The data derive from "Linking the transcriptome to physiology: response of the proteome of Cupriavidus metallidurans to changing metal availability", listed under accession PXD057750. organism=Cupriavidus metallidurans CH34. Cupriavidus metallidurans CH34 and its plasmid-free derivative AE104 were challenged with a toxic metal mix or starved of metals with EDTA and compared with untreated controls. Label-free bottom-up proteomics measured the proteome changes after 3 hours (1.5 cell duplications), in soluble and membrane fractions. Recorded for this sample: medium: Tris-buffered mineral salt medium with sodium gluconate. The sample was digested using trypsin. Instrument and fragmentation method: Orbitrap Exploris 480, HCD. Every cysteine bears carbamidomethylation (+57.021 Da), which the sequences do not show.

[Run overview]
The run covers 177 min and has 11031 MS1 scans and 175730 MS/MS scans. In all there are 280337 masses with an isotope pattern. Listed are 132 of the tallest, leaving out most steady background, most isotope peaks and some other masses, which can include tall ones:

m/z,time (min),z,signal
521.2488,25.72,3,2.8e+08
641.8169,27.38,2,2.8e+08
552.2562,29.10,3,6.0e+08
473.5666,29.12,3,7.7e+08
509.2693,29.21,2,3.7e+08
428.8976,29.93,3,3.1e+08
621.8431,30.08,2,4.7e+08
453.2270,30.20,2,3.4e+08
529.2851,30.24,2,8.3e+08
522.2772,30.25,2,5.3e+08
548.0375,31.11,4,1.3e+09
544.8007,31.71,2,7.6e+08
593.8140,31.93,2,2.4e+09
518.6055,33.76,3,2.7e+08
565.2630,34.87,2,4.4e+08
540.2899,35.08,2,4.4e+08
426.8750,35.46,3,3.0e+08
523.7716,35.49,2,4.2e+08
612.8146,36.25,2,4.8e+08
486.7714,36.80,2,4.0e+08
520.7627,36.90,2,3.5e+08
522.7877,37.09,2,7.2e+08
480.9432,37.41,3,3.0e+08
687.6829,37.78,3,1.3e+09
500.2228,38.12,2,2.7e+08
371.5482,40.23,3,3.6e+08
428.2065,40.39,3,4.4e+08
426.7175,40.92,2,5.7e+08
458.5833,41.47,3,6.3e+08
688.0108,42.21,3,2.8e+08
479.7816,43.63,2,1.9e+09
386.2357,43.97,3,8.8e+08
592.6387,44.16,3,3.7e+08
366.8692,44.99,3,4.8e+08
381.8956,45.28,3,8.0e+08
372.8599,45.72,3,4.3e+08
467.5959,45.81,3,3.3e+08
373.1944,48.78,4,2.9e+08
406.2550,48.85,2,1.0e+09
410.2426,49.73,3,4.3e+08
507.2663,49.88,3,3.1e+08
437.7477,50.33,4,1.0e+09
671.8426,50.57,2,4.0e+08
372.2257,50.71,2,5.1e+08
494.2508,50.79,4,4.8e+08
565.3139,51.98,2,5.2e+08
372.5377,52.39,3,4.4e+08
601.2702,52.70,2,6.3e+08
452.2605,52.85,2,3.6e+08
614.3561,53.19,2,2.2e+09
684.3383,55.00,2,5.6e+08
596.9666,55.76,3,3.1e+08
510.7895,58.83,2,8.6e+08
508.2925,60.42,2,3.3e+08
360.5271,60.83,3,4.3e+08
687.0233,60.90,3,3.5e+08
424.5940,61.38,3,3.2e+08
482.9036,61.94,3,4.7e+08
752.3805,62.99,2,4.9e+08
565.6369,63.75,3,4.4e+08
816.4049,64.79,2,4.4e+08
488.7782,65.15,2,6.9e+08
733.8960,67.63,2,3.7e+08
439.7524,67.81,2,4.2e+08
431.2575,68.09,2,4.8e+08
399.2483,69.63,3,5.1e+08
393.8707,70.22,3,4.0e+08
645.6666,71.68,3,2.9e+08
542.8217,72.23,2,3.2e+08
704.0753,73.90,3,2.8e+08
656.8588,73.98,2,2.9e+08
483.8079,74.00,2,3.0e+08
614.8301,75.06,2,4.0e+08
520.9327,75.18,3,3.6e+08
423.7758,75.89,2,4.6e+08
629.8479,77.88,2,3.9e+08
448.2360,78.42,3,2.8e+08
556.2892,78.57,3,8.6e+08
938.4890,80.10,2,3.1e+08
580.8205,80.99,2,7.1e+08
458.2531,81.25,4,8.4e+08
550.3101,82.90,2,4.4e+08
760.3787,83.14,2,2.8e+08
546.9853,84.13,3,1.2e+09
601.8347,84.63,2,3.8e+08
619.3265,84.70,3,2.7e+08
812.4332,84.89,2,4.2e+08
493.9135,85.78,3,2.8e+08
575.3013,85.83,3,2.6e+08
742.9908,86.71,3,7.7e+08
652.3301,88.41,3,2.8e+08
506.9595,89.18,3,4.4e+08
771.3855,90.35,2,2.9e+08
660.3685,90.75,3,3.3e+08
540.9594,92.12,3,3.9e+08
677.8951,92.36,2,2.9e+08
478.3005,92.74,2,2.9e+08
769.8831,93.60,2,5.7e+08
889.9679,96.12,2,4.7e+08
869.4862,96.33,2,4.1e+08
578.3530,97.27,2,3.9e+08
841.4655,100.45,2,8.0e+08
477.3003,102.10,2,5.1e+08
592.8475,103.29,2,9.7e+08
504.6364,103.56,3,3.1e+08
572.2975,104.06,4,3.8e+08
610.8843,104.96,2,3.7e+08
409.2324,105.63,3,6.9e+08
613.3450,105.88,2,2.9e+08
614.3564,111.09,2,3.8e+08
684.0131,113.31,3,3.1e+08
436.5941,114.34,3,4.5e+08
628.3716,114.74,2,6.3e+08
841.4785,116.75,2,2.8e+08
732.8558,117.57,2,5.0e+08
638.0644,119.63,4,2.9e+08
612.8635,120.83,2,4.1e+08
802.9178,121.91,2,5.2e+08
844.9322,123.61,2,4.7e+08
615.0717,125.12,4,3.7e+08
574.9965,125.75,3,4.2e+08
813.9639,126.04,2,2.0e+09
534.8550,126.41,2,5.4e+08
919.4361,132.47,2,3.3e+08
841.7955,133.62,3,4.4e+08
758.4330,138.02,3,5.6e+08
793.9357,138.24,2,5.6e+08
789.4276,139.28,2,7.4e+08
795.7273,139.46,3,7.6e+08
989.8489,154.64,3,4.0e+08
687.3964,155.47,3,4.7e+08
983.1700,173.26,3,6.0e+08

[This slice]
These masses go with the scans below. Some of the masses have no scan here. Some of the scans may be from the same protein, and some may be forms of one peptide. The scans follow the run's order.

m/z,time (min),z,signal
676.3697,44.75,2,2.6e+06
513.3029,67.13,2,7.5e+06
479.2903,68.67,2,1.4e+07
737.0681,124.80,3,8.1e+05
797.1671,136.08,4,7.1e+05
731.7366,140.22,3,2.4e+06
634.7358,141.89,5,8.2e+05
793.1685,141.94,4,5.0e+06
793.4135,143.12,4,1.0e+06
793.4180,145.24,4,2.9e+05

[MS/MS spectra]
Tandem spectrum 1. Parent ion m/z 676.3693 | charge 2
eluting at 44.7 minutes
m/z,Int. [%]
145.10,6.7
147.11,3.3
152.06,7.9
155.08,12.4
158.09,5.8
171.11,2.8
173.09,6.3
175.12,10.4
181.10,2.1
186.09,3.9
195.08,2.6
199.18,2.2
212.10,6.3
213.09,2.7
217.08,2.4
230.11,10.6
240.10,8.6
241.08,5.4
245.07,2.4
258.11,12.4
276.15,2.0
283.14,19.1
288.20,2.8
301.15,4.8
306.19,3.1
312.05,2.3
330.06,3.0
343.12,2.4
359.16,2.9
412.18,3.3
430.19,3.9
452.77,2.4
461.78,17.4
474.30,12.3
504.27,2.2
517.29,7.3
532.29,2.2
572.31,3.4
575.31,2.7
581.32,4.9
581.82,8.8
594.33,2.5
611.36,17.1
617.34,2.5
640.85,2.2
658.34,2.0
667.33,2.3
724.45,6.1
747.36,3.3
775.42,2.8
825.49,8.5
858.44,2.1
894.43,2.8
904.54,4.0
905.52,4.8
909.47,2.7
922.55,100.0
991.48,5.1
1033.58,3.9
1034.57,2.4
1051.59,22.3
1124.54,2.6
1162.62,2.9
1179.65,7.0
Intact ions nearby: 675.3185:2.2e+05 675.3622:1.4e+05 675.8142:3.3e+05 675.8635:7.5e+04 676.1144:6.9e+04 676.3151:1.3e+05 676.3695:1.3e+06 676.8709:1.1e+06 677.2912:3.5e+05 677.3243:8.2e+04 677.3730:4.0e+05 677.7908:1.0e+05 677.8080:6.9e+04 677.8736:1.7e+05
Proposed sequence: ATQEPTLHSVIR
ID confidence: confident, 99%
From: Fused 3-hydroxybutyryl-CoA epimerase and delta(3)-cis-delta(2)-trans-enoyl-CoA isomerase and enoyl-CoA hydratase 3-hydroxyacyl-CoA dehydrogenase (fadB, Q1LM92)
Ion assignments:
m/z 922.55: y8
m/z 1051.59: y9
m/z 283.14: b3-H2O
m/z 461.78: y8²⁺
m/z 611.36: y5
m/z 155.08: b2-H2O
m/z 258.11: int(QE)
m/z 474.30: y4
m/z 230.11: int(TQ)
m/z 175.12: y1
m/z 581.82: y10-NH3²⁺
m/z 240.10: int(QE-H2O)
m/z 825.49: y7
m/z 517.29: y9-H2O²⁺
m/z 1179.65: y10
m/z 145.10: a2
m/z 212.10: int(TQ-H2O)
m/z 173.09: b2
m/z 724.45: y6
m/z 158.09: y1-NH3
m/z 581.32: y10-H2O²⁺
m/z 301.15: b3
m/z 905.52: y8-NH3
m/z 904.54: y8-H2O
m/z 430.19: b4
m/z 1033.58: y9-H2O
m/z 412.18: b4-H2O
m/z 359.16: int(TQE)
m/z 1162.62: y10-NH3
m/z 288.20: y2
m/z 594.33: y5-NH3
m/z 452.77: y8-H2O²⁺
m/z 1034.57: y9-NH3
m/z 640.85: y11²⁺
Probably co-isolated: SDCPFGGEVTER/2 at m/z 677.29, with y4 504.27, y7 747.36, y8 894.43, y9 991.48

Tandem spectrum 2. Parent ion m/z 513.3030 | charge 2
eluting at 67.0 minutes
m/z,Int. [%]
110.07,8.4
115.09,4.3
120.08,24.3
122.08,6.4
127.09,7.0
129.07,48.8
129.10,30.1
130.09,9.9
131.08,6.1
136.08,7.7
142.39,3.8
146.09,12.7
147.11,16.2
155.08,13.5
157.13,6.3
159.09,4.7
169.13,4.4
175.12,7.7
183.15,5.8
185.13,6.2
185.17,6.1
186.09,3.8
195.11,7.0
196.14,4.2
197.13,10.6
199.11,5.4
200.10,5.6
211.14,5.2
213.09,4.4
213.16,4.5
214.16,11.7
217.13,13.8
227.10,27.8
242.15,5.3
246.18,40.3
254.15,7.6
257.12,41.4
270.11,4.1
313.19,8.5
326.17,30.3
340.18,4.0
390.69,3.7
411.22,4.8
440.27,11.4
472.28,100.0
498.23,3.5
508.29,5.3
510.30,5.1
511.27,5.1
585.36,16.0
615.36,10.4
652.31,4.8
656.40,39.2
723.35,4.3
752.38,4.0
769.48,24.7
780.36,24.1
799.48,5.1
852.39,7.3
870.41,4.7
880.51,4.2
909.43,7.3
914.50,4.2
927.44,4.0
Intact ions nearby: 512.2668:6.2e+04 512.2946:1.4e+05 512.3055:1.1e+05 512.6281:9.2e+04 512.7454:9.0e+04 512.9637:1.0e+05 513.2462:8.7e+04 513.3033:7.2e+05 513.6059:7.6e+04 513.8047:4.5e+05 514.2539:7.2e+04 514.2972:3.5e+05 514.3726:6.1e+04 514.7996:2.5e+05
Proposed sequence: GAQIALPEVK
ID confidence: confident, 99%
From: Fused 3-hydroxybutyryl-CoA epimerase and delta(3)-cis-delta(2)-trans-enoyl-CoA isomerase and enoyl-CoA hydratase 3-hydroxyacyl-CoA dehydrogenase (fadB, Q1LM92)
Ion assignments:
m/z 472.28: y4
m/z 129.07: b2
m/z 257.12: b3
m/z 246.18: y2
m/z 656.40: y6
m/z 326.17: int(PEV)
m/z 129.10: y1-H2O
m/z 227.10: int(PE)
m/z 769.48: y7
m/z 147.11: y1
m/z 585.36: y5
m/z 214.16: int(QI-CO)
m/z 440.27: y8-H2O²⁺
m/z 130.09: y1-NH3
m/z 313.19: int(AQI)
m/z 157.13: int(IA-CO)
m/z 185.13: int(IA)
m/z 183.15: int(LP-CO)
m/z 200.10: int(AQ)
m/z 199.11: int(PE-CO)
m/z 242.15: int(QI)
m/z 211.14: int(LP)
m/z 880.51: y8-NH3

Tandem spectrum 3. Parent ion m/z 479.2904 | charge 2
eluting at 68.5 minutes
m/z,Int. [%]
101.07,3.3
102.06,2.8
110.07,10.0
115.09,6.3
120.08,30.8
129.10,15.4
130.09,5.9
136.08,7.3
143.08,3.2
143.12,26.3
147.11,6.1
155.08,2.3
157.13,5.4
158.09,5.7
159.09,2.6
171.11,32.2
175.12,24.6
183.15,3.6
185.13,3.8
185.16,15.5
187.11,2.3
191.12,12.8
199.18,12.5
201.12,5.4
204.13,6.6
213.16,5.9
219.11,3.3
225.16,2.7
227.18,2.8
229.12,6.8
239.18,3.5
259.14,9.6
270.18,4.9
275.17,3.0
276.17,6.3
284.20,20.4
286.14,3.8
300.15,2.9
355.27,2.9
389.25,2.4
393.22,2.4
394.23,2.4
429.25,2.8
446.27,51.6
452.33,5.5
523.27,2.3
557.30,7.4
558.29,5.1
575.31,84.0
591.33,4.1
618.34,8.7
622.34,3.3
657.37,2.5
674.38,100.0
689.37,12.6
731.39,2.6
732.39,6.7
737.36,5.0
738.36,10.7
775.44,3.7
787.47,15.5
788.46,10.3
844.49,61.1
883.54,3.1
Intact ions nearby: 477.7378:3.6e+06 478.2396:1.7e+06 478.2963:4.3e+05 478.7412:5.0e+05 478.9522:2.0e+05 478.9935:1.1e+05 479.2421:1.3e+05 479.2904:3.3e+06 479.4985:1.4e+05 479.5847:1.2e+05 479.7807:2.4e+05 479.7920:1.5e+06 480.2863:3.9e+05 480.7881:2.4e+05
Proposed sequence: LGIVEGLTR
ID confidence: confident, 99%
From: Fused 3-hydroxybutyryl-CoA epimerase and delta(3)-cis-delta(2)-trans-enoyl-CoA isomerase and enoyl-CoA hydratase 3-hydroxyacyl-CoA dehydrogenase (fadB, Q1LM92)
Ion assignments:
m/z 674.38: y6
m/z 575.31: y5
m/z 844.49: y8
m/z 446.27: y4
m/z 171.11: b2
m/z 143.12: a2
m/z 175.12: y1
m/z 284.20: b3
m/z 787.47: y7
m/z 185.16: int(IV-CO)
m/z 259.14: y2-NH3
m/z 557.30: y5-H2O
m/z 229.12: int(VE)
m/z 276.17: y2
m/z 213.16: int(IV)
m/z 158.09: y1-NH3
m/z 201.12: int(VE-CO)
m/z 558.29: y5-NH3
m/z 270.18: int(GIV)
m/z 286.14: int(VEG)
m/z 300.15: int(EGL)
m/z 102.06: immonium E
m/z 429.25: y4-NH3
m/z 389.25: y3

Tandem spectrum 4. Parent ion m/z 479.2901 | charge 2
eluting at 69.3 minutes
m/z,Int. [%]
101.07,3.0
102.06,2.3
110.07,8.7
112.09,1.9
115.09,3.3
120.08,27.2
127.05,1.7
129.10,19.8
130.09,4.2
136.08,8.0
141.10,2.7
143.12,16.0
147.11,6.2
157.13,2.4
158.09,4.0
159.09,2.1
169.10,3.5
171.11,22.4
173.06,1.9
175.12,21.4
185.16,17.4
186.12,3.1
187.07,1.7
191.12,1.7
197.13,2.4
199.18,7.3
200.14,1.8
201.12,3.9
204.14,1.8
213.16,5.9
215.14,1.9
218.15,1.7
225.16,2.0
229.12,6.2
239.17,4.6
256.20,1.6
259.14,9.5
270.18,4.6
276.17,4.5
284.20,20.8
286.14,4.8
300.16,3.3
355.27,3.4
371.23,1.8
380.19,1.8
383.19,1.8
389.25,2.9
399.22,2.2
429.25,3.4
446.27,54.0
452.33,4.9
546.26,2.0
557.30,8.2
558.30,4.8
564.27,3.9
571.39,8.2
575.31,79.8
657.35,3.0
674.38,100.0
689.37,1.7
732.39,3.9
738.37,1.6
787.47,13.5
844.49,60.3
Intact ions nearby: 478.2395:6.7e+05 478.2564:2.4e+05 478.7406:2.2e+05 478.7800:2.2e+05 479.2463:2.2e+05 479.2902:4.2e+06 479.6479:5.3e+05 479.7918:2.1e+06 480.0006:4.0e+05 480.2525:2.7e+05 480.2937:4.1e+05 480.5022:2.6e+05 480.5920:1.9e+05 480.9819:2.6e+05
The same precursor as scan 3. The peaks in common include that scan's y1, y2, y3, y4, y5, y6, y7 and y8.
Proposed sequence: LGIVEGLTR
ID confidence: confident, 99%
From: Fused 3-hydroxybutyryl-CoA epimerase and delta(3)-cis-delta(2)-trans-enoyl-CoA isomerase and enoyl-CoA hydratase 3-hydroxyacyl-CoA dehydrogenase (fadB, Q1LM92)
Ion assignments:
m/z 674.38: y6
m/z 575.31: y5
m/z 844.49: y8
m/z 446.27: y4
m/z 171.11: b2
m/z 175.12: y1
m/z 284.20: b3
m/z 185.16: int(IV-CO)
m/z 143.12: a2
m/z 787.47: y7
m/z 259.14: y2-NH3
m/z 557.30: y5-H2O
m/z 229.12: int(VE)
m/z 213.16: int(IV)
m/z 286.14: int(VEG)
m/z 270.18: int(GIV)
m/z 276.17: y2
m/z 158.09: y1-NH3
m/z 201.12: int(VE-CO)
m/z 429.25: y4-NH3
m/z 300.16: int(EGL)
m/z 657.35: y6-NH3
m/z 389.25: y3
m/z 197.13: int(LT-H2O)
m/z 102.06: immonium E
m/z 399.22: int(GIVE)
m/z 215.14: int(LT)
m/z 112.09: immonium R-NH3
m/z 187.07: int(EG)
m/z 256.20: a3

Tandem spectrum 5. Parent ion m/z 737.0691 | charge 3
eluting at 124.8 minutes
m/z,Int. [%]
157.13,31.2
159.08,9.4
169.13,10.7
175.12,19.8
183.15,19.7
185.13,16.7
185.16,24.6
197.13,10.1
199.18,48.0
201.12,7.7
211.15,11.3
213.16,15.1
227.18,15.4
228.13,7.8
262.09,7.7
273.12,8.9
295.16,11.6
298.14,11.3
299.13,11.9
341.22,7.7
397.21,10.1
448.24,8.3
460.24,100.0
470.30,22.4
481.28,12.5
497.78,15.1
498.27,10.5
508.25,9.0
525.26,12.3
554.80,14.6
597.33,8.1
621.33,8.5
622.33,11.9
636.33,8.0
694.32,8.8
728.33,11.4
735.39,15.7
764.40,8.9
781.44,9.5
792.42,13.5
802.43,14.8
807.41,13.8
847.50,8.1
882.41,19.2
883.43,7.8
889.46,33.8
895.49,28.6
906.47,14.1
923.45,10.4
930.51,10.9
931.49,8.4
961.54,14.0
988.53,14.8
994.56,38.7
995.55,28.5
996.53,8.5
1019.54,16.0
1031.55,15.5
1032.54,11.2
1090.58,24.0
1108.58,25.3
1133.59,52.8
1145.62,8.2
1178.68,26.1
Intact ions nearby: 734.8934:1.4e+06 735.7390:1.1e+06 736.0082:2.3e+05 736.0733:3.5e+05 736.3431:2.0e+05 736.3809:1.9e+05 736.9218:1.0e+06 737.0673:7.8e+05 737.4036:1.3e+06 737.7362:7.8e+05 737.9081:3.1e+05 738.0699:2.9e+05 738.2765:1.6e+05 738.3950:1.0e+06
Proposed sequence: LIGLEHALNM(+15.99)IVSGTAIPSEK
ID confidence: fairly confident, 90%
From: Fused 3-hydroxybutyryl-CoA epimerase and delta(3)-cis-delta(2)-trans-enoyl-CoA isomerase and enoyl-CoA hydratase 3-hydroxyacyl-CoA dehydrogenase (fadB, Q1LM92)
Ion assignments:
m/z 460.24: y4
m/z 199.18: a2
m/z 889.46: y9
m/z 1108.58: b10
m/z 1090.58: b10-H2O
m/z 227.18: b2
m/z 988.53: y10
m/z 802.43: y8
m/z 554.80: b10²⁺
m/z 961.54: b9
m/z 481.28: b9²⁺
m/z 847.50: b8

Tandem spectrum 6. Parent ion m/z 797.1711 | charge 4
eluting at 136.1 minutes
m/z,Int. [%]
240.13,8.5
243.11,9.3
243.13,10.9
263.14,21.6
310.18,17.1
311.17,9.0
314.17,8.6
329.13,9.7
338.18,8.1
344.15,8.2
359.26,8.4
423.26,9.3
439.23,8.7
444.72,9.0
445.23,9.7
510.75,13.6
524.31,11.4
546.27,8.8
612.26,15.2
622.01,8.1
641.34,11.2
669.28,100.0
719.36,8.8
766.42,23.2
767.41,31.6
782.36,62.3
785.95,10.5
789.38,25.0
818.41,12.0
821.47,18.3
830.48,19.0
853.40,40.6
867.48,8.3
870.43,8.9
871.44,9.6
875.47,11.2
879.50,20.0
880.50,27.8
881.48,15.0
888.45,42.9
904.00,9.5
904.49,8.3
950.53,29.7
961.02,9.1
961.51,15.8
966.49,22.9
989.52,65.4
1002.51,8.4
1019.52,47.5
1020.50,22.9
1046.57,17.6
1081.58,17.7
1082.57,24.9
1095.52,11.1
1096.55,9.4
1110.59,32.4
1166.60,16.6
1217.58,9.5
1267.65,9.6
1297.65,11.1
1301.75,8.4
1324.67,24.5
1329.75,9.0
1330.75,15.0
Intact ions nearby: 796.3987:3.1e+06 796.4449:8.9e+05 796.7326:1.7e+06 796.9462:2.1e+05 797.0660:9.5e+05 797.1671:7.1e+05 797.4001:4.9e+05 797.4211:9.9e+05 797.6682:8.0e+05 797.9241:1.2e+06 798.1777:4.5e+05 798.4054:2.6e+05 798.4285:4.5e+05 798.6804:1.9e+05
Proposed sequence: ALEASTKPIVAAIHSVAM(+15.99)GGGLELALGCNYR
ID confidence: fairly confident, 90%
From: Fused 3-hydroxybutyryl-CoA epimerase and delta(3)-cis-delta(2)-trans-enoyl-CoA isomerase and enoyl-CoA hydratase 3-hydroxyacyl-CoA dehydrogenase (fadB, Q1LM92)
Ion assignments:
m/z 669.28: y5
m/z 989.52: b21²⁺
m/z 782.36: y6
m/z 853.40: y7
m/z 1110.59: b23²⁺
m/z 966.49: y8
m/z 830.48: b17²⁺
m/z 821.47: b17-H2O²⁺
m/z 961.51: b20²⁺ M+1
m/z 612.26: y4
m/z 1095.52: y9
m/z 785.95: b16-H2O²⁺
m/z 904.00: b18²⁺
m/z 961.02: b20²⁺
m/z 314.17: b3
m/z 622.01: b19³⁺
m/z 338.18: y2
Probably co-isolated: APADGYTLVMAGSAMAINQTLYK/3 at m/z 796.07, with b3 240.13, y2 310.18, y3 423.26, y4 524.31, b8 789.38, b9 888.45, y8 950.53

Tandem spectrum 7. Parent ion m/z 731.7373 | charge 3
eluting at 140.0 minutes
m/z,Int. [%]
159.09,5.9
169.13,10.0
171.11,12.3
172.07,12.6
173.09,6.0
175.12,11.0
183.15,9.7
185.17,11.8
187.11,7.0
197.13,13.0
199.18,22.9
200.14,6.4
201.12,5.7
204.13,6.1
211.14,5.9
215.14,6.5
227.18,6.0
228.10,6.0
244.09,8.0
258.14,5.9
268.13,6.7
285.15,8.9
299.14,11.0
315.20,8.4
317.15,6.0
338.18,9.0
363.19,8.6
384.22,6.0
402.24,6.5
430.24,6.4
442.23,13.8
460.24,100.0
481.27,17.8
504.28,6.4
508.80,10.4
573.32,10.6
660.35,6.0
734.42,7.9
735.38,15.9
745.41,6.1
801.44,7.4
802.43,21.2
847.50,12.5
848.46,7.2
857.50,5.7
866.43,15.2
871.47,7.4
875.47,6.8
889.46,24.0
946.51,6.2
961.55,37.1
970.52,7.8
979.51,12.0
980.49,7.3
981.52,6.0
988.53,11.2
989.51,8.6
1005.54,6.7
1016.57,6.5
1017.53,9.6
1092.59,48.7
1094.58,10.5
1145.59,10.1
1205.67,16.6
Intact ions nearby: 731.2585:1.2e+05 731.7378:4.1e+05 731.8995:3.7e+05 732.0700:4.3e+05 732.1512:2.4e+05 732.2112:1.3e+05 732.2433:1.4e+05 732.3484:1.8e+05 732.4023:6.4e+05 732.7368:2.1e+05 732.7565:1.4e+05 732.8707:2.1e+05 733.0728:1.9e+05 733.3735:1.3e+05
Compared with scan 5, this peptide measures about 16.00 Da lighter. The peaks in common include scan 5's b2, b8, b9, b9²⁺, y4, y8, y9 and y10. Moved by the same mass: scan 5's b10 to 1092.59.
Proposed sequence: LIGLEHALNMIVSGTAIPSEK
ID confidence: confident, 99%
From: Fused 3-hydroxybutyryl-CoA epimerase and delta(3)-cis-delta(2)-trans-enoyl-CoA isomerase and enoyl-CoA hydratase 3-hydroxyacyl-CoA dehydrogenase (fadB, Q1LM92)
Ion assignments:
m/z 460.24: y4
m/z 1092.59: b10
m/z 961.55: b9
m/z 889.46: y9
m/z 199.18: a2
m/z 802.43: y8
m/z 481.27: b9²⁺
m/z 1205.67: b11
m/z 442.23: y4-H2O
m/z 847.50: b8
m/z 171.11: int(IG)
m/z 988.53: y10
m/z 573.32: y5
m/z 183.15: int(IP-CO)
m/z 363.19: y3
m/z 734.42: b7
m/z 970.52: y10-H2O
m/z 187.11: int(VS)
m/z 946.51: y18-H2O²⁺
m/z 745.41: y7
m/z 173.09: y3-H2O²⁺
m/z 227.18: b2
m/z 258.14: y2-H2O
m/z 211.14: int(IP)

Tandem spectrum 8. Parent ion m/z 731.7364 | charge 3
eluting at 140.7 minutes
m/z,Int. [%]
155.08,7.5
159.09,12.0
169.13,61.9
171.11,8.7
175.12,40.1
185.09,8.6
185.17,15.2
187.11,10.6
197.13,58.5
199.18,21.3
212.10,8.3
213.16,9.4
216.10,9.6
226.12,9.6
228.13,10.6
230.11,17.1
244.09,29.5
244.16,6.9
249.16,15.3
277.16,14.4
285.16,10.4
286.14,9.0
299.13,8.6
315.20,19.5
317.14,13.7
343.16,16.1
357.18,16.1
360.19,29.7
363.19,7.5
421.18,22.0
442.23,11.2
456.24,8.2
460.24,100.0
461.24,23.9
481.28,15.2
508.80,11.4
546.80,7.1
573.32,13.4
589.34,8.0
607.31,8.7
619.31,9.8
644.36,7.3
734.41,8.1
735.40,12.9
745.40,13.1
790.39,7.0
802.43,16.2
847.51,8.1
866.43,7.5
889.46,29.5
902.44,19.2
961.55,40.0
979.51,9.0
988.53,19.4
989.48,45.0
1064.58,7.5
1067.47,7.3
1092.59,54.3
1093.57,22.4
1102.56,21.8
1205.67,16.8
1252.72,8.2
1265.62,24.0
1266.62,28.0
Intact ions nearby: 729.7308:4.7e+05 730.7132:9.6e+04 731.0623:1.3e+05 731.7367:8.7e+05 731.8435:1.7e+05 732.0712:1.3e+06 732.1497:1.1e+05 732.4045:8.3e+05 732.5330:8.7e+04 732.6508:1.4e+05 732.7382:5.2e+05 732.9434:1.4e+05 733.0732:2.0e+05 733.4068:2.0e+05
Same precursor as scan 7. Recurring here: scan 7's b11, y3, y4, y5, y7, y8, y9 and y10.
Proposed sequence: LIGLEHALNMIVSGTAIPSEK
ID confidence: confident, 99%
From: Fused 3-hydroxybutyryl-CoA epimerase and delta(3)-cis-delta(2)-trans-enoyl-CoA isomerase and enoyl-CoA hydratase 3-hydroxyacyl-CoA dehydrogenase (fadB, Q1LM92)
Ion assignments:
m/z 460.24: y4
m/z 1092.59: b10
m/z 961.55: b9
m/z 889.46: y9
m/z 199.18: a2
m/z 988.53: y10
m/z 230.11: int(GTA)
m/z 1205.67: b11
m/z 802.43: y8
m/z 481.28: b9²⁺
m/z 317.14: int(SGTA)
m/z 573.32: y5
m/z 745.40: y7
m/z 442.23: y4-H2O
m/z 212.10: int(GTA-H2O)
m/z 734.41: b7
m/z 847.51: b8
m/z 363.19: y3
m/z 644.36: y6
m/z 546.80: b10²⁺

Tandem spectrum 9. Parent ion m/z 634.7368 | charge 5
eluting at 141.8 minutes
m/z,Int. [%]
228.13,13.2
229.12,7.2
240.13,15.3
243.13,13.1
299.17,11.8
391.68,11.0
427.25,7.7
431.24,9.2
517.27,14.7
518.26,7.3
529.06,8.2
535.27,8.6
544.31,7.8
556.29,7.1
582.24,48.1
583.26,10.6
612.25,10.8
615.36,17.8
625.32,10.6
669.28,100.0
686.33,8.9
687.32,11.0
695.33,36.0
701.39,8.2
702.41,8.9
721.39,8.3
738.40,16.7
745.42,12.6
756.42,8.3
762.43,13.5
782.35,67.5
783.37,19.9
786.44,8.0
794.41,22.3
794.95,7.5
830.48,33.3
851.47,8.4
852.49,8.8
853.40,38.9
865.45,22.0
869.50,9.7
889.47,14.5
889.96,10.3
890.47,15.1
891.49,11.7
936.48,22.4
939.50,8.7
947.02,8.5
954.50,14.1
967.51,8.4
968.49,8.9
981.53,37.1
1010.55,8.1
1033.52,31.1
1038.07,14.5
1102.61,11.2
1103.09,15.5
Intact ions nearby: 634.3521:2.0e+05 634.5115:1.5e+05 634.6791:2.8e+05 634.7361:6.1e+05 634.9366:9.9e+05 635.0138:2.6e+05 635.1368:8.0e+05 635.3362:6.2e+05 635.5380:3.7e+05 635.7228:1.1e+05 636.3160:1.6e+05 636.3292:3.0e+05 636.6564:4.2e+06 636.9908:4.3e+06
Against scan 6, this peptide measures about 16.01 Da lighter. The peaks in common include scan 6's b17²⁺, y4, y5, y6 and y7. Shifted by that mass, divided by the ion's charge: scan 6's b21²⁺ to 981.53, b23²⁺ to 1102.61.
Proposed sequence: ALEASTKPIVAAIHSVAMGGGLELALGCNYR
ID confidence: fairly confident, 90%
From: Fused 3-hydroxybutyryl-CoA epimerase and delta(3)-cis-delta(2)-trans-enoyl-CoA isomerase and enoyl-CoA hydratase 3-hydroxyacyl-CoA dehydrogenase (fadB, Q1LM92)
Ion assignments:
m/z 669.28: y5
m/z 782.35: y6
m/z 853.40: y7
m/z 981.53: b21²⁺
m/z 830.48: b17²⁺
m/z 1038.07: b22²⁺
m/z 228.13: int(GGL)
m/z 745.42: b15²⁺
m/z 1102.61: b23²⁺
m/z 391.68: y6²⁺
m/z 612.25: y4
m/z 701.39: b7
m/z 786.44: b16-NH3²⁺
m/z 794.95: b16²⁺

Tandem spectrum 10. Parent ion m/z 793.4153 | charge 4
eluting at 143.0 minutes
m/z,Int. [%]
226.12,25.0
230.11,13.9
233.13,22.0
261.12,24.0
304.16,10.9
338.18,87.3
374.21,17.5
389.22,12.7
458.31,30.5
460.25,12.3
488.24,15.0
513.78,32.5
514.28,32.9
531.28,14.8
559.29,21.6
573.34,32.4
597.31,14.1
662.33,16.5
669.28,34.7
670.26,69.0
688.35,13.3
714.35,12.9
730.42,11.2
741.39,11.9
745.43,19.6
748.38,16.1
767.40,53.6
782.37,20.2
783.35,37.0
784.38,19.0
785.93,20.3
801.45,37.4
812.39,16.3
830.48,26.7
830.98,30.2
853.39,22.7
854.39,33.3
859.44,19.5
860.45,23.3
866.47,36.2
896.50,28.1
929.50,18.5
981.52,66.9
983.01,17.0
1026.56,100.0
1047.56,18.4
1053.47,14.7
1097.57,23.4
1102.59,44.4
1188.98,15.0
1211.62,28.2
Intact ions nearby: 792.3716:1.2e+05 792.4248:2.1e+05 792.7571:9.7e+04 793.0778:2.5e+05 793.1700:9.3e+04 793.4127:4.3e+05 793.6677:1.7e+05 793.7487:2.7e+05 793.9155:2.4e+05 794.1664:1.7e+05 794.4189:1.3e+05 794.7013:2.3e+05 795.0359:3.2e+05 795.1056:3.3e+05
Compared with scan 9, this peptide measures about 0.98 Da heavier. Shared peaks include that scan's b15²⁺, b17²⁺, b21²⁺ and b23²⁺. Shifted by that mass: that scan's y5 to 670.26, y6 to 783.35, y7 to 854.39.
Proposed sequence: ALEASTKPIVAAIHSVAMGGGLELALGCN(+0.98)YR
ID confidence: fairly confident, 90%
From: Fused 3-hydroxybutyryl-CoA epimerase and delta(3)-cis-delta(2)-trans-enoyl-CoA isomerase and enoyl-CoA hydratase 3-hydroxyacyl-CoA dehydrogenase (fadB, Q1LM92)
Ion assignments:
m/z 338.18: y2
m/z 670.26: y5
m/z 981.52: b21²⁺
m/z 1102.59: b23²⁺
m/z 783.35: y6
m/z 854.39: y7
m/z 830.98: b17²⁺ M+1
m/z 830.48: b17²⁺
m/z 745.43: b15²⁺
m/z 929.50: y27³⁺
m/z 662.33: y12²⁺

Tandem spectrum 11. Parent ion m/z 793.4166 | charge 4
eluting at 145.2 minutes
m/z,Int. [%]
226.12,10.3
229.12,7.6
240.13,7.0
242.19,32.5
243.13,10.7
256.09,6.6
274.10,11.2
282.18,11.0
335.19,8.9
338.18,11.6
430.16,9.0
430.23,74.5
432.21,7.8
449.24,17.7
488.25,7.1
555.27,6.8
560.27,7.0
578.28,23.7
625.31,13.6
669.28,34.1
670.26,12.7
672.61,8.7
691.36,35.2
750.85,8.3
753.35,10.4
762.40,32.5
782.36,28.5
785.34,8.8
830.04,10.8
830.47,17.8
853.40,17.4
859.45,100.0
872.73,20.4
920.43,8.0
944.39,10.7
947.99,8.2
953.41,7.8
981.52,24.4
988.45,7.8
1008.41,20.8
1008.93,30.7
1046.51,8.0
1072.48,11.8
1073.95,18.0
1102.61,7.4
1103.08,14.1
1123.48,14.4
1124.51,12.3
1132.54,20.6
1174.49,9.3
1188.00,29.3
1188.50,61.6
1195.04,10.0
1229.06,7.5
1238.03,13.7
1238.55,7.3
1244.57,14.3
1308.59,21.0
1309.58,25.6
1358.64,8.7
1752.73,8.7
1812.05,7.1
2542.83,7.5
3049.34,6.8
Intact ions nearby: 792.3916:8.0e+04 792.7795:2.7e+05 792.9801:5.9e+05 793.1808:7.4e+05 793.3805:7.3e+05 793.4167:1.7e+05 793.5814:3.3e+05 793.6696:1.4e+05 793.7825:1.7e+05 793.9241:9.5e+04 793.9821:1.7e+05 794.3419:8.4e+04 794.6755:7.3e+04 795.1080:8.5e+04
Proposed sequence: ALEASTKPIVAAIHSVAMGGGLELALGCNYR via the M+1 peak
ID confidence: tentative, 60%
From: Fused 3-hydroxybutyryl-CoA epimerase and delta(3)-cis-delta(2)-trans-enoyl-CoA isomerase and enoyl-CoA hydratase 3-hydroxyacyl-CoA dehydrogenase (fadB, Q1LM92), if the peptide is right
Ion assignments:
m/z 669.28: y5
m/z 782.36: y6
m/z 981.52: b21²⁺
m/z 830.47: b17²⁺
m/z 853.40: y7
m/z 338.18: y2
m/z 555.27: b6-H2O

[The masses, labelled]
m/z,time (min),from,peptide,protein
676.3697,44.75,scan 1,ATQEPTLHSVIR,fadB
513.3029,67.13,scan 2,GAQIALPEVK,fadB
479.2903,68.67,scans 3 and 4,LGIVEGLTR,fadB
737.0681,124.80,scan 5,LIGLEHALNM(+15.99)IVSGTAIPSEK,fadB
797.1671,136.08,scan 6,ALEASTKPIVAAIHSVAM(+15.99)GGGLELALGCNYR,fadB
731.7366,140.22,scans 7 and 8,LIGLEHALNMIVSGTAIPSEK,fadB
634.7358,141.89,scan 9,ALEASTKPIVAAIHSVAMGGGLELALGCNYR,fadB
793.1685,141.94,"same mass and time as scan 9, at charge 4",ALEASTKPIVAAIHSVAMGGGLELALGCNYR,fadB
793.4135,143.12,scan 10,ALEASTKPIVAAIHSVAMGGGLELALGCN(+0.98)YR,fadB
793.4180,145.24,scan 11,ALEASTKPIVAAIHSVAMGGGLELALGCNYR via the M+1 peak (uncertain),"fadB, if the peptide is right"

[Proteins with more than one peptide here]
- Scans 1, 2, 3, 4, 5, 6, 7, 8, 9 and 10: 5 peptides of Fused 3-hydroxybutyryl-CoA epimerase and delta(3)-cis-delta(2)-trans-enoyl-CoA isomerase and enoyl-CoA hydratase 3-hydroxyacyl-CoA dehydrogenase (fadB, Q1LM92). These scans cover residues 30-38, 71-113, 118-127 and 143-163 of its 693 residues. Scan 11 may belong here too.